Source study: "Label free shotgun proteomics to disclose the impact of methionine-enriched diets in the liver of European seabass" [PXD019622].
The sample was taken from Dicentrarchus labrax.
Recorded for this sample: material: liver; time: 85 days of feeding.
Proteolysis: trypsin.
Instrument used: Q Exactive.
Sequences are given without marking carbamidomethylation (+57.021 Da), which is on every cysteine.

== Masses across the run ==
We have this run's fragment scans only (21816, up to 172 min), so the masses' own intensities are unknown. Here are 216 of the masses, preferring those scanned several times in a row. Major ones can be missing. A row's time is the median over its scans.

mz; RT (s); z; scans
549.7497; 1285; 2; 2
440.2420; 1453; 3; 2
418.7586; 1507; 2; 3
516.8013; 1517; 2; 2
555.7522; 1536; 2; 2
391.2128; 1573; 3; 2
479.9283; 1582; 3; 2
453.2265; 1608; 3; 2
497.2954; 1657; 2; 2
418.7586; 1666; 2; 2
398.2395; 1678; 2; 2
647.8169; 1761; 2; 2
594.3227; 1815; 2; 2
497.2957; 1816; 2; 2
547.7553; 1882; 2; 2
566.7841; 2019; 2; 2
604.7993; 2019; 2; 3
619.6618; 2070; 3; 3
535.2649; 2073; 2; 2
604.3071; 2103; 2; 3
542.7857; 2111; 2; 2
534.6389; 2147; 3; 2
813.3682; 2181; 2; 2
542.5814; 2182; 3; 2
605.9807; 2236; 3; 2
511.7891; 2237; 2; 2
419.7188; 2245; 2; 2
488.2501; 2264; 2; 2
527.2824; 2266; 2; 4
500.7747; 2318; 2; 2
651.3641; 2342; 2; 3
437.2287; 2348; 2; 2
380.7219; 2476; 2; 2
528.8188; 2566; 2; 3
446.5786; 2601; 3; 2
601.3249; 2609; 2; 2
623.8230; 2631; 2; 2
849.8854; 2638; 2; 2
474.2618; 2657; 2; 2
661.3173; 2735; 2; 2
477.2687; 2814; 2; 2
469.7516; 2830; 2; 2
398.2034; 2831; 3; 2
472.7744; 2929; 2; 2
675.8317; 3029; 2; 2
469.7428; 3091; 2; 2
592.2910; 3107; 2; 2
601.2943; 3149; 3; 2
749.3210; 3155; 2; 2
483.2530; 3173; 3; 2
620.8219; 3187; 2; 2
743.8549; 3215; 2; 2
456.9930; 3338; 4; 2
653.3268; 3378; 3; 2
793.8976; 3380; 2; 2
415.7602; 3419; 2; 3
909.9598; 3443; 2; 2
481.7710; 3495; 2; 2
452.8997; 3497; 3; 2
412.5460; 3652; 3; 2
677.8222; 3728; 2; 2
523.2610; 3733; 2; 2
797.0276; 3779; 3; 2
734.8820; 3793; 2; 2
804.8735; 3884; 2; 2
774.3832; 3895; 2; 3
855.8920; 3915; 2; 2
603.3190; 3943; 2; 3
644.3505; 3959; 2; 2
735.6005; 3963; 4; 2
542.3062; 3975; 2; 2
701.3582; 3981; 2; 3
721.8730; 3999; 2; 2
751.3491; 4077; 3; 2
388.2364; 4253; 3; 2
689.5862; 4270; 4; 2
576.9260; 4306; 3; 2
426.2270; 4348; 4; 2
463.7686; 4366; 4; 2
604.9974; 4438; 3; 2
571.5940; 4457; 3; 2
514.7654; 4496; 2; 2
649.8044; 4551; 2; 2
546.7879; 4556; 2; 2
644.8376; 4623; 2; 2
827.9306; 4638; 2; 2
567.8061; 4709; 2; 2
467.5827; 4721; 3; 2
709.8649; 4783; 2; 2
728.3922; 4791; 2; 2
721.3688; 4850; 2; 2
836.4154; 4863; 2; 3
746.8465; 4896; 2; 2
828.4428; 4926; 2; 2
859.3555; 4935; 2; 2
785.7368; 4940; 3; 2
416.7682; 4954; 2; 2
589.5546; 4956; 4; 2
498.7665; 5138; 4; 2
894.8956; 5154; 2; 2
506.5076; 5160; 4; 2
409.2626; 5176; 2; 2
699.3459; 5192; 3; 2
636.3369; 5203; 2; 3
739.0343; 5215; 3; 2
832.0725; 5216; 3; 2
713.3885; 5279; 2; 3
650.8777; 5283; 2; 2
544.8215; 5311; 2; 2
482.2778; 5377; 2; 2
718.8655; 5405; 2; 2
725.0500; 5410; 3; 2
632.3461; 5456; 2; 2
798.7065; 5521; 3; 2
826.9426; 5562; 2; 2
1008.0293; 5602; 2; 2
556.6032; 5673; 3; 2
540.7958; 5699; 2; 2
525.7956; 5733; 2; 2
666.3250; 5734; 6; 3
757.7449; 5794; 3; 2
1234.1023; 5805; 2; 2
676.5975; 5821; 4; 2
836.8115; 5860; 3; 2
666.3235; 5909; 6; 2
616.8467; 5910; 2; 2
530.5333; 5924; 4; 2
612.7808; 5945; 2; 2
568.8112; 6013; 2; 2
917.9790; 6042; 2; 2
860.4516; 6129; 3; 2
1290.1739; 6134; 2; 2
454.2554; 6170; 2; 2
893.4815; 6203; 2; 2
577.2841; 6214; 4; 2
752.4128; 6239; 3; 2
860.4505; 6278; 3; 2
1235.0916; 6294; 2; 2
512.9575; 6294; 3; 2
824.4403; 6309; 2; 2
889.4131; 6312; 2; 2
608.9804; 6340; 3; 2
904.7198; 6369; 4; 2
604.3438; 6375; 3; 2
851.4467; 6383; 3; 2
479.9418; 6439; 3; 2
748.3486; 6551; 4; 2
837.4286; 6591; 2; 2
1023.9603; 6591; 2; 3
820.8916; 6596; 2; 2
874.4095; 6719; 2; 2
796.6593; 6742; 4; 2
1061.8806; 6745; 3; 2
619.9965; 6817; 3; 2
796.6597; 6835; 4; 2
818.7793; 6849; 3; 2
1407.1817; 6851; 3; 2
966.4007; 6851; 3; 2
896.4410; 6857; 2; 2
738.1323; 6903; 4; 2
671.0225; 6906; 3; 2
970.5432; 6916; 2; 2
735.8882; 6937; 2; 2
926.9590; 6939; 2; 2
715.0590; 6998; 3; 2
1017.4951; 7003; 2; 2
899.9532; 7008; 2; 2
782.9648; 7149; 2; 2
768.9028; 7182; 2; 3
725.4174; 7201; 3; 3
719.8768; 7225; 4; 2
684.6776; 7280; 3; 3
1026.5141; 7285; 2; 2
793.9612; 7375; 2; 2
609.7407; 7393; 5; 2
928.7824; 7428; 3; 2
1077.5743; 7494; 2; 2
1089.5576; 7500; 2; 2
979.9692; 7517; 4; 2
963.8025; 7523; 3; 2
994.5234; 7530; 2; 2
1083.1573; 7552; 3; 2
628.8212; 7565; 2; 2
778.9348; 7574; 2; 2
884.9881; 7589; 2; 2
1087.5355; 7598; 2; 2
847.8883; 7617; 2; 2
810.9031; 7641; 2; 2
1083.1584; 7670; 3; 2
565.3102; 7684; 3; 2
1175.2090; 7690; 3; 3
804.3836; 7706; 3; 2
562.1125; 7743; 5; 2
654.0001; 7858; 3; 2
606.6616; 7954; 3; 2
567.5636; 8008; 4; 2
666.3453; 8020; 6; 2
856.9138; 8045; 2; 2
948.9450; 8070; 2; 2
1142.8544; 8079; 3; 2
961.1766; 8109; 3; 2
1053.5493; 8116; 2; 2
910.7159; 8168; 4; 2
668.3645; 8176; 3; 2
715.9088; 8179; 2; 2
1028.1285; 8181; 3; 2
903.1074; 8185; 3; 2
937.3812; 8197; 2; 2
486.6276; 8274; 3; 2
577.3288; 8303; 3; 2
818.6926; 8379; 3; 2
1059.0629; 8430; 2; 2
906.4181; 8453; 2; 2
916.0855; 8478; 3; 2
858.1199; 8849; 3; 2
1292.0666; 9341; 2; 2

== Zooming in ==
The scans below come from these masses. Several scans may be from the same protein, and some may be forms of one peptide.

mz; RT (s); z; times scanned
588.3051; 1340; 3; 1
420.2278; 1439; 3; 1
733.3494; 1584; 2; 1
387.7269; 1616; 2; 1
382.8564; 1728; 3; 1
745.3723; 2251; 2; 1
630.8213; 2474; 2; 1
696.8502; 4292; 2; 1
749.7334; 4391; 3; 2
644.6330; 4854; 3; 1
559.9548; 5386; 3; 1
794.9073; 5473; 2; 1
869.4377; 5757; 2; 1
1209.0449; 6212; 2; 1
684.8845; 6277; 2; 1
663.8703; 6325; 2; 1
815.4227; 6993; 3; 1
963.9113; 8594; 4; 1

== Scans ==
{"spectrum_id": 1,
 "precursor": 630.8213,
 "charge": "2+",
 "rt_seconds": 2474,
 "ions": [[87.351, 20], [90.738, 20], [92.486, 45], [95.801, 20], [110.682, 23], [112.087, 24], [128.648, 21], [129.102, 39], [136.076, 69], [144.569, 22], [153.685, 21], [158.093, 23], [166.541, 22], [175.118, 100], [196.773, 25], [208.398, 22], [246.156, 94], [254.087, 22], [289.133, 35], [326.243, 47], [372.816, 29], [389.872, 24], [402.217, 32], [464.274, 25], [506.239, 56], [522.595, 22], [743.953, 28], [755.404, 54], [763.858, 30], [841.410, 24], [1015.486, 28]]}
Peak labels: 175.118 y1; 246.156 y2; 506.239 y4; 755.404 b6; 1015.486 b8; 158.093 y1-17; 112.087 imm(R-17)
Best match: RLQIEDMEAR
Match confidence: 90%
Runners-up: none

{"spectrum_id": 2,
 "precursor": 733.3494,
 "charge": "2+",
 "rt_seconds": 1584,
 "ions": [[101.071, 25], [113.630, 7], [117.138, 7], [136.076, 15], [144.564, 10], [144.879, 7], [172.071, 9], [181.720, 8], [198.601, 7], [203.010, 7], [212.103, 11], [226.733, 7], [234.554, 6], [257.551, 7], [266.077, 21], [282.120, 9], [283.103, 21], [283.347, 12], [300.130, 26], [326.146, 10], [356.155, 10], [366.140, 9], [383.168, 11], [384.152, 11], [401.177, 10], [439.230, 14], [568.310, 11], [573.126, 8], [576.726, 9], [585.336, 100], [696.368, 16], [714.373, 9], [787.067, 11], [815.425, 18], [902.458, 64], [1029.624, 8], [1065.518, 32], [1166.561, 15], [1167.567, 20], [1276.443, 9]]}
Peak labels: 585.336 y5; 714.373 y6; 815.425 y7; 902.458 y8; 1065.518 y9; 1166.561 y10; 172.071 b2; 300.130 b3; 401.177 b4; 568.310 y5-17; 696.368 y6-18; 282.120 b3-18; 283.103 b3-17; 383.168 b4-18; 384.152 b4-17; 212.103 internal PN; 326.146 internal PNN; 439.230 internal PNNL; 101.071 imm(Q); 136.076 imm(Y); 1167.567 y10+i
Best match: NGQTYSTEPNNLK
Match confidence: 99%
Runners-up: none

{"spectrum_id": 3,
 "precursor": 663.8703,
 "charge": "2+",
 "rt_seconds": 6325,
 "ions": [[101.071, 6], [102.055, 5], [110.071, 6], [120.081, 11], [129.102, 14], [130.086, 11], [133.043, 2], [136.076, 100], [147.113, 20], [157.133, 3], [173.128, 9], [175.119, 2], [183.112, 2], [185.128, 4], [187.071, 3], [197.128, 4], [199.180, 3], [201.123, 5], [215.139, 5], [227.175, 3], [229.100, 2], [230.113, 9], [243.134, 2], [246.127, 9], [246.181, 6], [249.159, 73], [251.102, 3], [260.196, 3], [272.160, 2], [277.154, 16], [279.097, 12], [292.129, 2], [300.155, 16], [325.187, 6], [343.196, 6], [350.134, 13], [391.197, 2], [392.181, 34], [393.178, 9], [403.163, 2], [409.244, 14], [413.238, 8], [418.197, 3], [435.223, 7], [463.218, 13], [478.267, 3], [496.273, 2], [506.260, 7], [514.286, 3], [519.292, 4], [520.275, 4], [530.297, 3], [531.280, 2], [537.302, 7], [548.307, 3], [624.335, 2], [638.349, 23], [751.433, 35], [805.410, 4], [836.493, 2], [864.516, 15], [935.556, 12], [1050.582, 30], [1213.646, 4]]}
Peak labels: 147.113 y1; 246.181 y2; 409.244 y3; 537.302 y4; 638.349 y5; 751.433 y6; 864.516 y7; 935.556 y8; 1050.582 y9; 1213.646 y10; 277.154 b2; 392.181 b3; 463.218 b4; 129.102 y1-18; 130.086 y1-17; 519.292 y4-18; 520.275 y4-17; 249.159 a2; 435.223 a4; 157.133 internal AI-28; 185.128 internal AI; 187.071 internal DA; 197.128 internal LT-18; 199.180 internal IL-28; 215.139 internal LT; 227.175 internal IL; 230.113 internal TQ; 251.102 internal YD-28; 279.097 internal YD; 292.129 internal QY; 300.155 internal DAI; 325.187 internal LTQ-18; 343.196 internal LTQ; 350.134 internal YDA; 391.197 internal QYV; 393.178 internal TQY; 413.238 internal DAIL; 506.260 internal LTQY; 101.071 imm(Q); 136.076 imm(Y)
Best match: LYDAILTQYVK
Match confidence: 99%
Runners-up: none

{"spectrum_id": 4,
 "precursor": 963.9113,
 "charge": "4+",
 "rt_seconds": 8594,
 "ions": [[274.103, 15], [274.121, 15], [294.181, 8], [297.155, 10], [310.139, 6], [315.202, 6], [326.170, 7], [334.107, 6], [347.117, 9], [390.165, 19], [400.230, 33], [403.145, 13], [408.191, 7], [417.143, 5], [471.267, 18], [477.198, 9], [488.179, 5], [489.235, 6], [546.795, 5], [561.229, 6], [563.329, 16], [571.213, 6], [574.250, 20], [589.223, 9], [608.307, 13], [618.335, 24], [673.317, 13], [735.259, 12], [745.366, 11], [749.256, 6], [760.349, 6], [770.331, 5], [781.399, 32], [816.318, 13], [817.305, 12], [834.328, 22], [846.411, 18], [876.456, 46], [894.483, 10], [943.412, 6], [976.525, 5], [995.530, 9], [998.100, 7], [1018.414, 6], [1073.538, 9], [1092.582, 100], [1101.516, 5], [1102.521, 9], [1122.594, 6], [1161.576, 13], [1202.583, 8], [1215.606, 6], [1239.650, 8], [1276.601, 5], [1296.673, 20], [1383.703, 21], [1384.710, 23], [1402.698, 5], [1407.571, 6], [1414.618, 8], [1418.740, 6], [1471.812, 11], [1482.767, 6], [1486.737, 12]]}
Peak labels: 408.191 y3; 608.307 y5; 745.366 y6; 846.411 y7; 1073.538 y9; 1202.583 y10; 1402.698 y12; 1414.618 y23^2; 943.412 y23^3; 274.103 b3; 403.145 b4; 589.223 b5; 749.256 b6; 571.213 b5-18; 561.229 a5
Best match: TGDEWCIYPTYDYTHCLCDSIENITHSLCTK
Match confidence: 90%
Runners-up: none

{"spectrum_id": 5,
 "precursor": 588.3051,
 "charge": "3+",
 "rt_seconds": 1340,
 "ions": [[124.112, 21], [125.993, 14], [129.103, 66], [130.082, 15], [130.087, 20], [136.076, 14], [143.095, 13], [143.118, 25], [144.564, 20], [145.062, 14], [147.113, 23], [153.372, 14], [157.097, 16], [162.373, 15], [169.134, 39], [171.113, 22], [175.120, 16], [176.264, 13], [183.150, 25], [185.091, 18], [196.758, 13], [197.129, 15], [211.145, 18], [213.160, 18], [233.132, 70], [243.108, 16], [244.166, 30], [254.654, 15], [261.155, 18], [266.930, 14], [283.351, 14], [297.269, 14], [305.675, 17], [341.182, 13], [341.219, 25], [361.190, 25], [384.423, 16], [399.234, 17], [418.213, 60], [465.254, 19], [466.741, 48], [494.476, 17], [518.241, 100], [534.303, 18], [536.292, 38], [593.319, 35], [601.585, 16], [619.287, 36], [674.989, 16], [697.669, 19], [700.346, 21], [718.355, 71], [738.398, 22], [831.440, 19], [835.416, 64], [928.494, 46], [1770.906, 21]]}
Peak labels: 147.113 y1; 261.155 y2; 518.241 y4; 619.287 y5; 718.355 y6; 831.440 y7; 928.494 y8; 399.234 b3; 536.292 b4; 593.319 b5; 361.190 b6^2; 835.416 b7; 418.213 b7^2; 466.741 b8^2; 129.103 y1-18; 130.087 y1-17; 700.346 y6-18; 183.150 internal PI-28; 211.145 internal PI; 213.160 internal IV; 243.108 internal QN
Best match: RELHGQNPIVTPCNK
Match confidence: 99%
Runners-up: none

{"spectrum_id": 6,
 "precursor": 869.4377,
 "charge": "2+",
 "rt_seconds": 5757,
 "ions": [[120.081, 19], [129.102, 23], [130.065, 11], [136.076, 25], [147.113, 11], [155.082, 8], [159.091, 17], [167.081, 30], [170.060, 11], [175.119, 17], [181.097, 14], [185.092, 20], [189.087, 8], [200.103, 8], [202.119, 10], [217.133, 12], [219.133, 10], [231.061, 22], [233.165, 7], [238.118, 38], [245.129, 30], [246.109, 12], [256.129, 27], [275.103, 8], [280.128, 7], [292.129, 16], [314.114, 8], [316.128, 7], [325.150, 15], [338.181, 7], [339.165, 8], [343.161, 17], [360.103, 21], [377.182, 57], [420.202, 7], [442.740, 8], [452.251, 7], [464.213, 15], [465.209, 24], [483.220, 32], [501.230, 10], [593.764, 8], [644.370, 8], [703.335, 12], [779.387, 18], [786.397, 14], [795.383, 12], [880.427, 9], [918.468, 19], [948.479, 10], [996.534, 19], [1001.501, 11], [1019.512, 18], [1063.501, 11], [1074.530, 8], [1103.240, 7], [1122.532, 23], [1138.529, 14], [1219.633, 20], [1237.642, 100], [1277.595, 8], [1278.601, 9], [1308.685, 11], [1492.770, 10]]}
Peak labels: 219.133 y2; 786.397 y7; 996.534 y9; 1237.642 y12; 1308.685 y13; 1492.770 y15; 246.109 b3; 343.161 b4; 501.230 b6; 1219.633 y12-18; 325.150 b4-18; 483.220 b6-18; 238.118 internal GTP-18; 256.129 internal GTP; 338.181 internal LHS; 339.165 internal PGSP; 452.251 internal PGSPL
Best match: SGTPSAPGSPLHSLETSL
Match confidence: 90%
Runners-up: none

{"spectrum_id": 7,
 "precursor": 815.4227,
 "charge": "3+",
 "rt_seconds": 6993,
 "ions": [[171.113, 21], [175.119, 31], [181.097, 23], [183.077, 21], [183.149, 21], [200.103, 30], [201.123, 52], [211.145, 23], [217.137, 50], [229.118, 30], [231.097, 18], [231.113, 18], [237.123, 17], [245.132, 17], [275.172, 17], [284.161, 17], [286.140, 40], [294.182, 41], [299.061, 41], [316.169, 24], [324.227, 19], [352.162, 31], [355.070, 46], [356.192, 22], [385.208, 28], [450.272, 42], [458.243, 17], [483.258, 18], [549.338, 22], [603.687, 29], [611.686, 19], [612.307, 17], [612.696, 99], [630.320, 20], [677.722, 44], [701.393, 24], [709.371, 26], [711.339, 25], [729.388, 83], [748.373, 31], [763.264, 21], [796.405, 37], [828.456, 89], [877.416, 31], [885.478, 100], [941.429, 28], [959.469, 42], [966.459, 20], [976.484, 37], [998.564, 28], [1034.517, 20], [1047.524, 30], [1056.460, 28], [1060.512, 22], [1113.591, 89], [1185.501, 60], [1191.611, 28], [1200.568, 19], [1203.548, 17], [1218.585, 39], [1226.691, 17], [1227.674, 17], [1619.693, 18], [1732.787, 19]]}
Peak labels: 294.182 y2; 450.272 y4; 549.338 y5; 275.172 y5^2; 709.371 y6; 796.405 y7; 959.469 y8; 1060.512 y9; 1218.585 y11; 630.320 b6; 729.388 b7; 828.456 b8; 885.478 b9; 998.564 b10; 1113.591 b11; 1200.568 y11-18; 612.307 b6-18; 356.192 b7-18^2; 701.393 a7; 286.140 internal GID; 385.208 internal VGID
Best match: RESVGTVVGIDLGTTYSCVGVFK
Match confidence: 99%
Runners-up: none

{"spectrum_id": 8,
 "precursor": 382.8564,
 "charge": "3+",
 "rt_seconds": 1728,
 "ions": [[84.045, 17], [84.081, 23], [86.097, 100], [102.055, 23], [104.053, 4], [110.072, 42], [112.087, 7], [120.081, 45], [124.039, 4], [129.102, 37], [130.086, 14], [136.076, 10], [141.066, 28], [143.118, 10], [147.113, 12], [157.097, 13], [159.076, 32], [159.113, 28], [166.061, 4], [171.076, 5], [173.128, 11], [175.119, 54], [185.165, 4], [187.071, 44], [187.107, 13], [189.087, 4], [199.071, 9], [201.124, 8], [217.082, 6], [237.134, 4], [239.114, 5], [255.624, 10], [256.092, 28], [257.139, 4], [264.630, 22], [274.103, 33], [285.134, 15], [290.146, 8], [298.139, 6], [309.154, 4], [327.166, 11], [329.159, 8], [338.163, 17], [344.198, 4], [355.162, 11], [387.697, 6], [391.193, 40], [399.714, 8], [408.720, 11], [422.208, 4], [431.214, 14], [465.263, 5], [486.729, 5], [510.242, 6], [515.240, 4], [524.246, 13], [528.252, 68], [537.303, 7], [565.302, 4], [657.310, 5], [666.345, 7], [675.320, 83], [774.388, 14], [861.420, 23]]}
Peak labels: 175.119 y1; 290.146 y2; 391.193 y3; 528.252 y4; 264.630 y4^2; 675.320 y5; 338.163 y5^2; 774.388 y6; 387.697 y6^2; 861.420 y7; 431.214 y7^2; 524.246 y9^2; 157.097 b2; 486.729 b9^2; 510.242 y4-18; 255.624 y4-18^2; 657.310 y5-18; 329.159 y5-18^2; 422.208 y7-18^2; 515.240 y9-18^2; 355.162 b4-18; 129.102 a2; 159.076 internal GE-28; 159.113 internal SV-28; 187.071 internal GE; 187.107 internal SV; 189.087 internal ES-28; 199.071 internal ES-18; 217.082 internal ES; 239.114 internal HT; 256.092 internal GES-18; 257.139 internal FH-28; 274.103 internal GES; 285.134 internal FH; 84.045 imm(E-18); 102.055 imm(E); 110.072 imm(H); 112.087 imm(R-17); 120.081 imm(F)
Best match: VGESVFHTDR
Match confidence: 99%
Runners-up: none

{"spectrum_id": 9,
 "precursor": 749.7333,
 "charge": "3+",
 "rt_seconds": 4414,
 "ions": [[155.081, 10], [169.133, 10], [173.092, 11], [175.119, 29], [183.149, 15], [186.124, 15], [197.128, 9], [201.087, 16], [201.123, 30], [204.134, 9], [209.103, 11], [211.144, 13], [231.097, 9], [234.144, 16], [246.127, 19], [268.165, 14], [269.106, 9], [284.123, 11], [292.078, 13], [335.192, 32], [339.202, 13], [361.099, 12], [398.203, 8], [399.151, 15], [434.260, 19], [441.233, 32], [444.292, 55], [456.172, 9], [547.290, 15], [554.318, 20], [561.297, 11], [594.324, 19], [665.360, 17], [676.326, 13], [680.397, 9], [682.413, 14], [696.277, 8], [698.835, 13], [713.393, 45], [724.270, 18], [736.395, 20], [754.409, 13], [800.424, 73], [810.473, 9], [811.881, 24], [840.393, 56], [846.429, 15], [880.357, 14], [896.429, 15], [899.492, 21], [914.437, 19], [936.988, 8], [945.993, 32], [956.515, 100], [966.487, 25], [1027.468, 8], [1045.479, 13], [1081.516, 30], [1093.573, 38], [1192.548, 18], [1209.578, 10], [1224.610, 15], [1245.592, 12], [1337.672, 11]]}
Peak labels: none made
Best match: not identified

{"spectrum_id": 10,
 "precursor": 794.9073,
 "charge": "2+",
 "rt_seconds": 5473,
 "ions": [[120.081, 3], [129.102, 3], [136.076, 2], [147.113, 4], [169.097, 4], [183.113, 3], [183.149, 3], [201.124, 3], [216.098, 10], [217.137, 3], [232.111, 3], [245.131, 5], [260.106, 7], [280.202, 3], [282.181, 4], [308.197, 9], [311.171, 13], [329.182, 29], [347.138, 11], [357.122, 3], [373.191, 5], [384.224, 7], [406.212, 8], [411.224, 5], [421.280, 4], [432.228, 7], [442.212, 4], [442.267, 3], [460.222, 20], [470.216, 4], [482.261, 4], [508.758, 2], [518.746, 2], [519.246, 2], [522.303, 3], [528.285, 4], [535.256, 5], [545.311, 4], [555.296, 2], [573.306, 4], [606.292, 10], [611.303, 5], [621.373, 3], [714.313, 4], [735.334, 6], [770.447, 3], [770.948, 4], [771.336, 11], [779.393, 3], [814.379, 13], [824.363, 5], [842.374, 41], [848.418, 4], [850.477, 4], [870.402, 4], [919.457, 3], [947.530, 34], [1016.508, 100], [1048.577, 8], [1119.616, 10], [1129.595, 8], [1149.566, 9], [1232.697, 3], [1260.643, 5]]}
Peak labels: 147.113 y1; 406.212 y3; 535.256 y4; 606.292 y5; 735.334 y6; 848.418 y7; 919.457 y8; 1016.508 y9; 508.758 y9^2; 1129.595 y10; 1260.643 y11; 201.124 b2; 329.182 b3; 460.222 b4; 573.306 b5; 129.102 y1-18; 183.113 b2-18; 311.171 b3-18; 442.212 b4-18; 555.296 b5-18; 432.228 a4; 545.311 a5; 169.097 internal PA; 216.098 internal SQ; 217.137 internal MI-28; 232.111 internal QM-28; 245.131 internal MI; 260.106 internal QM; 282.181 internal IPA; 347.138 internal SQM; 373.191 internal QMI; 411.224 internal PALE; 482.261 internal PALEA; 611.303 internal PALEAE
Best match: LSQMIPALEAECVK
Match confidence: 99%
Runners-up: none

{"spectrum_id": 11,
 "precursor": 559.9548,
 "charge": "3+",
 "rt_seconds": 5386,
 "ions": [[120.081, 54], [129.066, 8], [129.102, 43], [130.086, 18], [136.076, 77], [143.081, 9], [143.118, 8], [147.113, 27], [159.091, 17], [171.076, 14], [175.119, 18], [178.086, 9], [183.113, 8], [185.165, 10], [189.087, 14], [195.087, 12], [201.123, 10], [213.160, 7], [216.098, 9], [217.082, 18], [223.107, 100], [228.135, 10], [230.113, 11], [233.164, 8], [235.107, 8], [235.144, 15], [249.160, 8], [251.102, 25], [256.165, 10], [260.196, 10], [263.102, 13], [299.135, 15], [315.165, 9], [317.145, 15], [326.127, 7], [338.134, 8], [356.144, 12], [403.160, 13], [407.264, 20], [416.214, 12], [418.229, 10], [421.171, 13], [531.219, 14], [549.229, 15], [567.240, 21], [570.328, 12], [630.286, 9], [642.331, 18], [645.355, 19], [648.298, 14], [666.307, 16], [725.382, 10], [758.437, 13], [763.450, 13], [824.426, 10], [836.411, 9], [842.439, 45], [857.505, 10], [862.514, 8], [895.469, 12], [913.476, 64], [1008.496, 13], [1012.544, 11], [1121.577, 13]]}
Peak labels: 147.113 y1; 260.196 y2; 407.264 y3; 570.328 y4; 842.439 y7; 913.476 y8; 1012.544 y9; 251.102 b2; 338.134 b3; 567.240 b5; 666.307 b6; 836.411 b8; 129.102 y1-18; 130.086 y1-17; 824.426 y7-18; 895.469 y8-18; 421.171 b4-18; 549.229 b5-18; 648.298 b6-18; 223.107 a2; 129.066 internal AG; 171.076 internal ST-18; 189.087 internal ST; 216.098 internal TN; 228.135 internal QV; 230.113 internal TQ; 299.135 internal STQ-18; 317.145 internal STQ; 416.214 internal STQV; 120.081 imm(F); 136.076 imm(Y)
Best match: SYSTQVVAGTNYFIK
Match confidence: 99%
Runners-up: none
Likely also present: FDVINLAAEK, 2+, precursor 560.31. Ions: 263.102 b2; 418.229 y4; 645.355 y6; 758.437 y7; 857.505 y8

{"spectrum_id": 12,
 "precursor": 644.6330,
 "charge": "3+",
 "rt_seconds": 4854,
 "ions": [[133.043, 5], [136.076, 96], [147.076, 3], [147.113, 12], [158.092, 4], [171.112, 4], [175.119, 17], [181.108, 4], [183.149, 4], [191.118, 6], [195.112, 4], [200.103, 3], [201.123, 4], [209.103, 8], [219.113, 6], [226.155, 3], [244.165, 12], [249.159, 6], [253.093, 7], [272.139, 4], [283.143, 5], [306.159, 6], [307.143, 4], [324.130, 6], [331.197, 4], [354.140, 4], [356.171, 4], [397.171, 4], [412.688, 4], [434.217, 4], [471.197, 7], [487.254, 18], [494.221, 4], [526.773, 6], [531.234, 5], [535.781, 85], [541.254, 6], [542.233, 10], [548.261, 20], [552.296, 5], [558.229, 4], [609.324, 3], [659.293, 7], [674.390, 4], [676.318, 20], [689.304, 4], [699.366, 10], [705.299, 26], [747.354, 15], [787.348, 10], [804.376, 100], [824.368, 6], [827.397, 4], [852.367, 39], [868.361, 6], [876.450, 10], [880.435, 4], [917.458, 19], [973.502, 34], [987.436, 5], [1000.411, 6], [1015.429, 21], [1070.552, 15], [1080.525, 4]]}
Peak labels: 175.119 y1; 306.159 y2; 434.217 y3; 548.261 y4; 676.318 y5; 747.354 y6; 804.376 y7; 917.458 y8; 1080.525 y9; 219.113 b2; 356.171 b3; 471.197 b4; 542.233 b5; 705.299 b6; 852.367 b7; 1015.429 b8; 158.092 y1-17; 531.234 y4-17; 659.293 y5-17; 787.348 y7-17; 191.118 a2; 824.368 a7; 987.436 a8; 171.112 internal LG; 181.108 internal AH-28; 200.103 internal AQ; 209.103 internal AH; 253.093 internal HD; 324.130 internal AHD; 136.076 imm(Y)
Best match: FAHDAYFYLGAQNQMR
Match confidence: 99%
Runners-up: none
Likely also present: FAPPSDVLMSPK, 2+, precursor 644.83. Ions: 147.113 y1; 244.165 y2; 331.197 y3; 674.390 y6; 876.450 y8; 973.502 y9; 1070.552 y10

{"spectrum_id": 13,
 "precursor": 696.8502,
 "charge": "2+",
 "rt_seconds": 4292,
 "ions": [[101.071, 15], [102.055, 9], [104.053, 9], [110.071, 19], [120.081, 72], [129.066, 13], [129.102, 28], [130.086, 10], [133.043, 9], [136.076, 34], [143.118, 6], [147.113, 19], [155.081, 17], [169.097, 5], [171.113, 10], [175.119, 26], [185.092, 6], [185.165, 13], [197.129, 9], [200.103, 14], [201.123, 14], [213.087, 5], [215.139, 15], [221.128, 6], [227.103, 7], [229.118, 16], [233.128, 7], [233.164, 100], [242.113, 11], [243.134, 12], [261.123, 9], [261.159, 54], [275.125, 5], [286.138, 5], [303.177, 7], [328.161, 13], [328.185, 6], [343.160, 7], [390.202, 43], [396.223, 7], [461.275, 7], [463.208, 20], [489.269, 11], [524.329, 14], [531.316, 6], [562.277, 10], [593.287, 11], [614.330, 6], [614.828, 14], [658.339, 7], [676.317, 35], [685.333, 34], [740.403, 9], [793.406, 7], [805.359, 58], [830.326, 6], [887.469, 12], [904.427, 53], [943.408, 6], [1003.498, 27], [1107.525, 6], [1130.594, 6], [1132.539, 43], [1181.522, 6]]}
Peak labels: 175.119 y1; 303.177 y2; 463.208 y3; 562.277 y4; 676.317 y5; 805.359 y6; 904.427 y7; 1003.498 y8; 1132.539 y9; 261.159 b2; 390.202 b3; 489.269 b4; 233.164 a2; 461.275 a4; 201.123 internal EV-28; 215.139 internal IE-28; 229.118 internal EV; 243.134 internal IE; 328.185 internal EVV; 343.160 internal VEN; 101.071 imm(Q); 102.055 imm(E); 120.081 imm(F); 133.043 imm(C(cam))
Best match: FIEVVENVCQR
Match confidence: 99%
Runners-up: none

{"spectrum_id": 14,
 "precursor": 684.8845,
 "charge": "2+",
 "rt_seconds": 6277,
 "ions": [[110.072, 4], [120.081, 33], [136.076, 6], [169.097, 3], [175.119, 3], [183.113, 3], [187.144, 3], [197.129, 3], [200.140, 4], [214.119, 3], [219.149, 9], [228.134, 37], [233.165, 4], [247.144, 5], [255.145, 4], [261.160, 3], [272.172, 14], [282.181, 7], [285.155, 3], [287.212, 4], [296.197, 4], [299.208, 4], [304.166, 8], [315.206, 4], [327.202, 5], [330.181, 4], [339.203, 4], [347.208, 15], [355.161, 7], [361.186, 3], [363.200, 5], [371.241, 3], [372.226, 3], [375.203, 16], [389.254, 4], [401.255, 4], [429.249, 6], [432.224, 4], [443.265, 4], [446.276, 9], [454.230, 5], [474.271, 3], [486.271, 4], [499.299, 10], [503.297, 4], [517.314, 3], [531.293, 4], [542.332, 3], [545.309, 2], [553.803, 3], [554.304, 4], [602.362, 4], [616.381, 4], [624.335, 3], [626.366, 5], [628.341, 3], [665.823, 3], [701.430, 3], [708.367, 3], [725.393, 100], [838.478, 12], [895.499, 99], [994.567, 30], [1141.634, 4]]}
Peak labels: 175.119 y1; 272.172 y2; 371.241 y3; 499.299 y4; 628.341 y5; 725.393 y6; 363.200 y6^2; 838.478 y7; 895.499 y8; 994.567 y9; 1141.634 y10; 228.134 b3; 375.203 b4; 474.271 b5; 531.293 b6; 255.145 y2-17; 708.367 y6-17; 626.366 b7-18; 200.140 a3; 347.208 a4; 446.276 a5; 503.297 a6; 197.129 internal VP; 219.149 internal FV-28; 233.165 internal LF-28; 247.144 internal FV; 261.160 internal LF; 304.166 internal FVG; 355.161 internal PEQ; 454.230 internal PEQV; 120.081 imm(F)
Best match: GGLFVGLPEQVPR
Match confidence: 99%
Runners-up: none

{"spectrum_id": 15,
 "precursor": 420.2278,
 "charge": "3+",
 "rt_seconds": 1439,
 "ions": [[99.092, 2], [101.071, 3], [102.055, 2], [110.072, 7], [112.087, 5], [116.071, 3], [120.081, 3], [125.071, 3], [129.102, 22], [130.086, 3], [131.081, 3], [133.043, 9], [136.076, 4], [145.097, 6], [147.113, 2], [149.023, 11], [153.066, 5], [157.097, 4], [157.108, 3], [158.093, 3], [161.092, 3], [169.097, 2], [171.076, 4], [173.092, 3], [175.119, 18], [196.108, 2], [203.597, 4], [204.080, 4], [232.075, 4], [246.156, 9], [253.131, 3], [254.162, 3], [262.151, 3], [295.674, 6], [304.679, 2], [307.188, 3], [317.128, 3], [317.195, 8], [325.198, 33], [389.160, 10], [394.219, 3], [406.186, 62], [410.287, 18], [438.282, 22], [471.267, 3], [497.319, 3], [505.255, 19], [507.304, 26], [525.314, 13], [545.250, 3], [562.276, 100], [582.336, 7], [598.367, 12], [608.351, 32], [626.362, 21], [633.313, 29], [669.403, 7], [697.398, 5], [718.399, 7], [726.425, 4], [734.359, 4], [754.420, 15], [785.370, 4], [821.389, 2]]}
Peak labels: 175.119 y1; 246.156 y2; 406.186 y3; 203.597 y3^2; 505.255 y4; 253.131 y4^2; 562.276 y5; 633.313 y6; 734.359 y7; 821.389 y8; 254.162 b2; 325.198 b3; 438.282 b4; 525.314 b5; 626.362 b6; 697.398 b7; 754.420 b8; 157.108 y1-18; 158.093 y1-17; 389.160 y3-17; 545.250 y5-17; 307.188 b3-18; 507.304 b5-18; 608.351 b6-18; 304.679 b6-18^2; 410.287 a4; 497.319 a5; 598.367 a6; 669.403 a7; 726.425 a8; 129.102 internal GV-28; 145.097 internal TA-28; 157.097 internal GV; 169.097 internal PA; 173.092 internal TA; 204.080 internal CA-28; 232.075 internal CA; 317.128 internal GVC; 112.087 imm(R-17); 133.043 imm(C(cam))
Best match: RPAISTAGVCAR
Match confidence: 99%
Runners-up: none

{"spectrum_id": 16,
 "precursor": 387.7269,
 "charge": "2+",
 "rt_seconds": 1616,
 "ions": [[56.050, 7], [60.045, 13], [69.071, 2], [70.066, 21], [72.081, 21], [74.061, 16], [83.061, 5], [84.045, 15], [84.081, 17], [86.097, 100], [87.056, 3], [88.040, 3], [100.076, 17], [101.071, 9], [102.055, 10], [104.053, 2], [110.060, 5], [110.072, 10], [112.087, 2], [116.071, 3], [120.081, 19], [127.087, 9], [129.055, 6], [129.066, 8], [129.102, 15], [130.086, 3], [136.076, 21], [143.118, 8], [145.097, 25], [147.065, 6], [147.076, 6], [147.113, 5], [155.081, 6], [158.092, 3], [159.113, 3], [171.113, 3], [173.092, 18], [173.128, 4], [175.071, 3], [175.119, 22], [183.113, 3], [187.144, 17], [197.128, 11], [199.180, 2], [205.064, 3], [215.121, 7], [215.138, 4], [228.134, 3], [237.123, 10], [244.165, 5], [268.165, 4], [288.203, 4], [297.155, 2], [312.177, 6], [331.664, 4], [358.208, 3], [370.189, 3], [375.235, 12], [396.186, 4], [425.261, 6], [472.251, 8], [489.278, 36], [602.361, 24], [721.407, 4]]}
Peak labels: 175.119 y1; 288.203 y2; 375.235 y3; 489.278 y4; 602.361 y5; 173.092 b2; 158.092 y1-17; 358.208 y3-17; 472.251 y4-17; 155.081 b2-18; 268.165 b3-18; 145.097 a2; 187.144 internal TL-28; 197.128 internal TL-18; 215.138 internal TL; 228.134 internal LN; 60.045 imm(S); 74.061 imm(T); 86.097 imm(L/I); 87.056 imm(N); 112.087 imm(R-17)
Best match: ATLNSLR
Match confidence: 98%
Runners-up: none

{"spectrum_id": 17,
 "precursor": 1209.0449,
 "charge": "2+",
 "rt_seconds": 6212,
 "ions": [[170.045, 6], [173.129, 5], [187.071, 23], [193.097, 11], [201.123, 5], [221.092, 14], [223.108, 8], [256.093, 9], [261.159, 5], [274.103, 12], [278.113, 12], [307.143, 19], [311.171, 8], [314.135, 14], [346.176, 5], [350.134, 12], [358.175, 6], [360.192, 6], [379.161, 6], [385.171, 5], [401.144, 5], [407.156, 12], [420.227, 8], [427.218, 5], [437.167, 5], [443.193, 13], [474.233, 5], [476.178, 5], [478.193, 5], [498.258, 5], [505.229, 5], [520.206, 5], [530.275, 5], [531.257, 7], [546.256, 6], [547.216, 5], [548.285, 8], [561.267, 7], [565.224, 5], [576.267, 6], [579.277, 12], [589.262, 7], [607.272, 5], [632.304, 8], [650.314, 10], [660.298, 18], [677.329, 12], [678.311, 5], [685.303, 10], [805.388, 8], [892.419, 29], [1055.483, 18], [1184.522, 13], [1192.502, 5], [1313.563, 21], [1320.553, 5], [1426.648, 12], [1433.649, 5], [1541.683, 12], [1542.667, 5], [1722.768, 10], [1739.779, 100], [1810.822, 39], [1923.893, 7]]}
Peak labels: 307.143 y2; 420.227 y3; 548.285 y4; 677.329 y5; 805.388 y6; 892.419 y7; 1055.483 y8; 1184.522 y9; 1313.563 y10; 1426.648 y11; 1541.683 y12; 1739.779 y14; 1810.822 y15; 1923.893 y16; 221.092 b2; 278.113 b3; 407.156 b4; 607.272 b6; 678.311 b7; 530.275 y4-18; 531.257 y4-17; 476.178 b5-18; 589.262 b6-18; 660.298 b7-18; 193.097 a2; 379.161 a4; 579.277 a6; 650.314 a7; 173.129 internal SI-28; 187.071 internal GE; 201.123 internal SI; 256.093 internal GES-18; 274.103 internal GES; 314.135 internal PTD; 350.134 internal YGE; 385.171 internal APTD; 427.218 internal PTDI; 437.167 internal YGES; 685.303 internal PTDIEE
Best match: GYGESIAPTDIEEYSQEQLCK
Match confidence: 99%
Runners-up: none

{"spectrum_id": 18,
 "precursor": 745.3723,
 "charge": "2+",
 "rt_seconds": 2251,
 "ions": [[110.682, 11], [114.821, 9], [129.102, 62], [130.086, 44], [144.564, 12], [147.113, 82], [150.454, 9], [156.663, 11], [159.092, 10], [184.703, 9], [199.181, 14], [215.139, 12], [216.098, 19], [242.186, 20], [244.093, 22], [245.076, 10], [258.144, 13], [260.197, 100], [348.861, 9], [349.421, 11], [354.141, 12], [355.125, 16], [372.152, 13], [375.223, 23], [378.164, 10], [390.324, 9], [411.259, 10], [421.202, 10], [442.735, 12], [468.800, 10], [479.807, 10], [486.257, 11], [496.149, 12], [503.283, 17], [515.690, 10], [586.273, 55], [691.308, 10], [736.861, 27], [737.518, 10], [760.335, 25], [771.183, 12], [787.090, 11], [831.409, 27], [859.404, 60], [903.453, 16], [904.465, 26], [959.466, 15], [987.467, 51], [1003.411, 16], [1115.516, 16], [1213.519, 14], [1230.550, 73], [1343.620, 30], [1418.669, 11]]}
Peak labels: 147.113 y1; 260.197 y2; 375.223 y3; 503.283 y4; 904.465 y8; 586.273 b5; 760.335 b7; 859.404 b8; 987.467 b9; 1115.516 b10; 1230.550 b11; 1343.620 b12; 129.102 y1-18; 130.086 y1-17; 242.186 y2-18; 486.257 y4-17; 421.202 b8-18^2; 1213.519 b11-17; 831.409 a8; 959.466 a9; 736.861 precursor-17^2; 216.098 internal QD-28; 244.093 internal QD; 372.152 internal QQD; 159.092 imm(W)
Best match: RAWGDSSVQQDLK
Match confidence: 99%
Runners-up: none

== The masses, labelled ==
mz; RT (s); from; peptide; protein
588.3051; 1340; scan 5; RELHGQNPIVTPCNK; cpsf6
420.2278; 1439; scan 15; RPAISTAGVCAR; ephx2
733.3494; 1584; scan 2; NGQTYSTEPNNLK; rpl28
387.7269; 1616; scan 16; ATLNSLR; rpl28
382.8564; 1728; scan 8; VGESVFHTDR; ndufa13
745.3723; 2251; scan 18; RAWGDSSVQQDLK; hspa5
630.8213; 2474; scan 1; RLQIEDMEAR; ndufa13
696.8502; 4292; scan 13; FIEVVENVCQR; cnpy3
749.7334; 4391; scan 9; no label; -
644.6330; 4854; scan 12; FAHDAYFYLGAQNQMR; ttc38
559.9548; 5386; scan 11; SYSTQVVAGTNYFIK; CYTB
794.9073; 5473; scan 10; LSQMIPALEAECVK; ephx2
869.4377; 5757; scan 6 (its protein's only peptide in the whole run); SGTPSAPGSPLHSLETSL; atp2b1a (rests on one peptide)
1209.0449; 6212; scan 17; GYGESIAPTDIEEYSQEQLCK; ephx2
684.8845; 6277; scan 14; GGLFVGLPEQVPR; ephx2
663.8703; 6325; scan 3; LYDAILTQYVK; ttc38
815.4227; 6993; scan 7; RESVGTVVGIDLGTTYSCVGVFK; hspa5
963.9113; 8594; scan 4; TGDEWCIYPTYDYTHCLCDSIENITHSLCTK; Glutamine--tRNA ligase (A0A8C4GPJ8)

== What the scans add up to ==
- Scans 1 and 8: 2 peptides of NADH dehydrogenase [ubiquinone] 1 alpha subcomplex subunit 13 (ndufa13, A0A8P4K6F6). These scans cover residues 59-68 and 106-115 of its 144 residues.
- Scans 2 and 16: 2 peptides of Large ribosomal subunit protein eL28 (rpl28, A0A8P4GD57). These scans cover residues 31-43 and 98-104 of its 147 residues.
- Scans 3 and 12: 2 peptides of Tetratricopeptide repeat protein 38 (ttc38, A0A8P4K8A1). These scans cover residues 29-39 and 146-161 of its 466 residues.
- Scans 7 and 18: 2 peptides of Endoplasmic reticulum chaperone BIP (hspa5, A0A8C4DJ82). These scans cover residues 25-47 and 102-114 of its 657 residues.
- Scans 10, 14, 15 and 17: 4 peptides of AB hydrolase-1 domain-containing protein (ephx2, A0A8C4DTQ7). These scans cover residues 59-72, 294-314 and 417-441 of its 561 residues.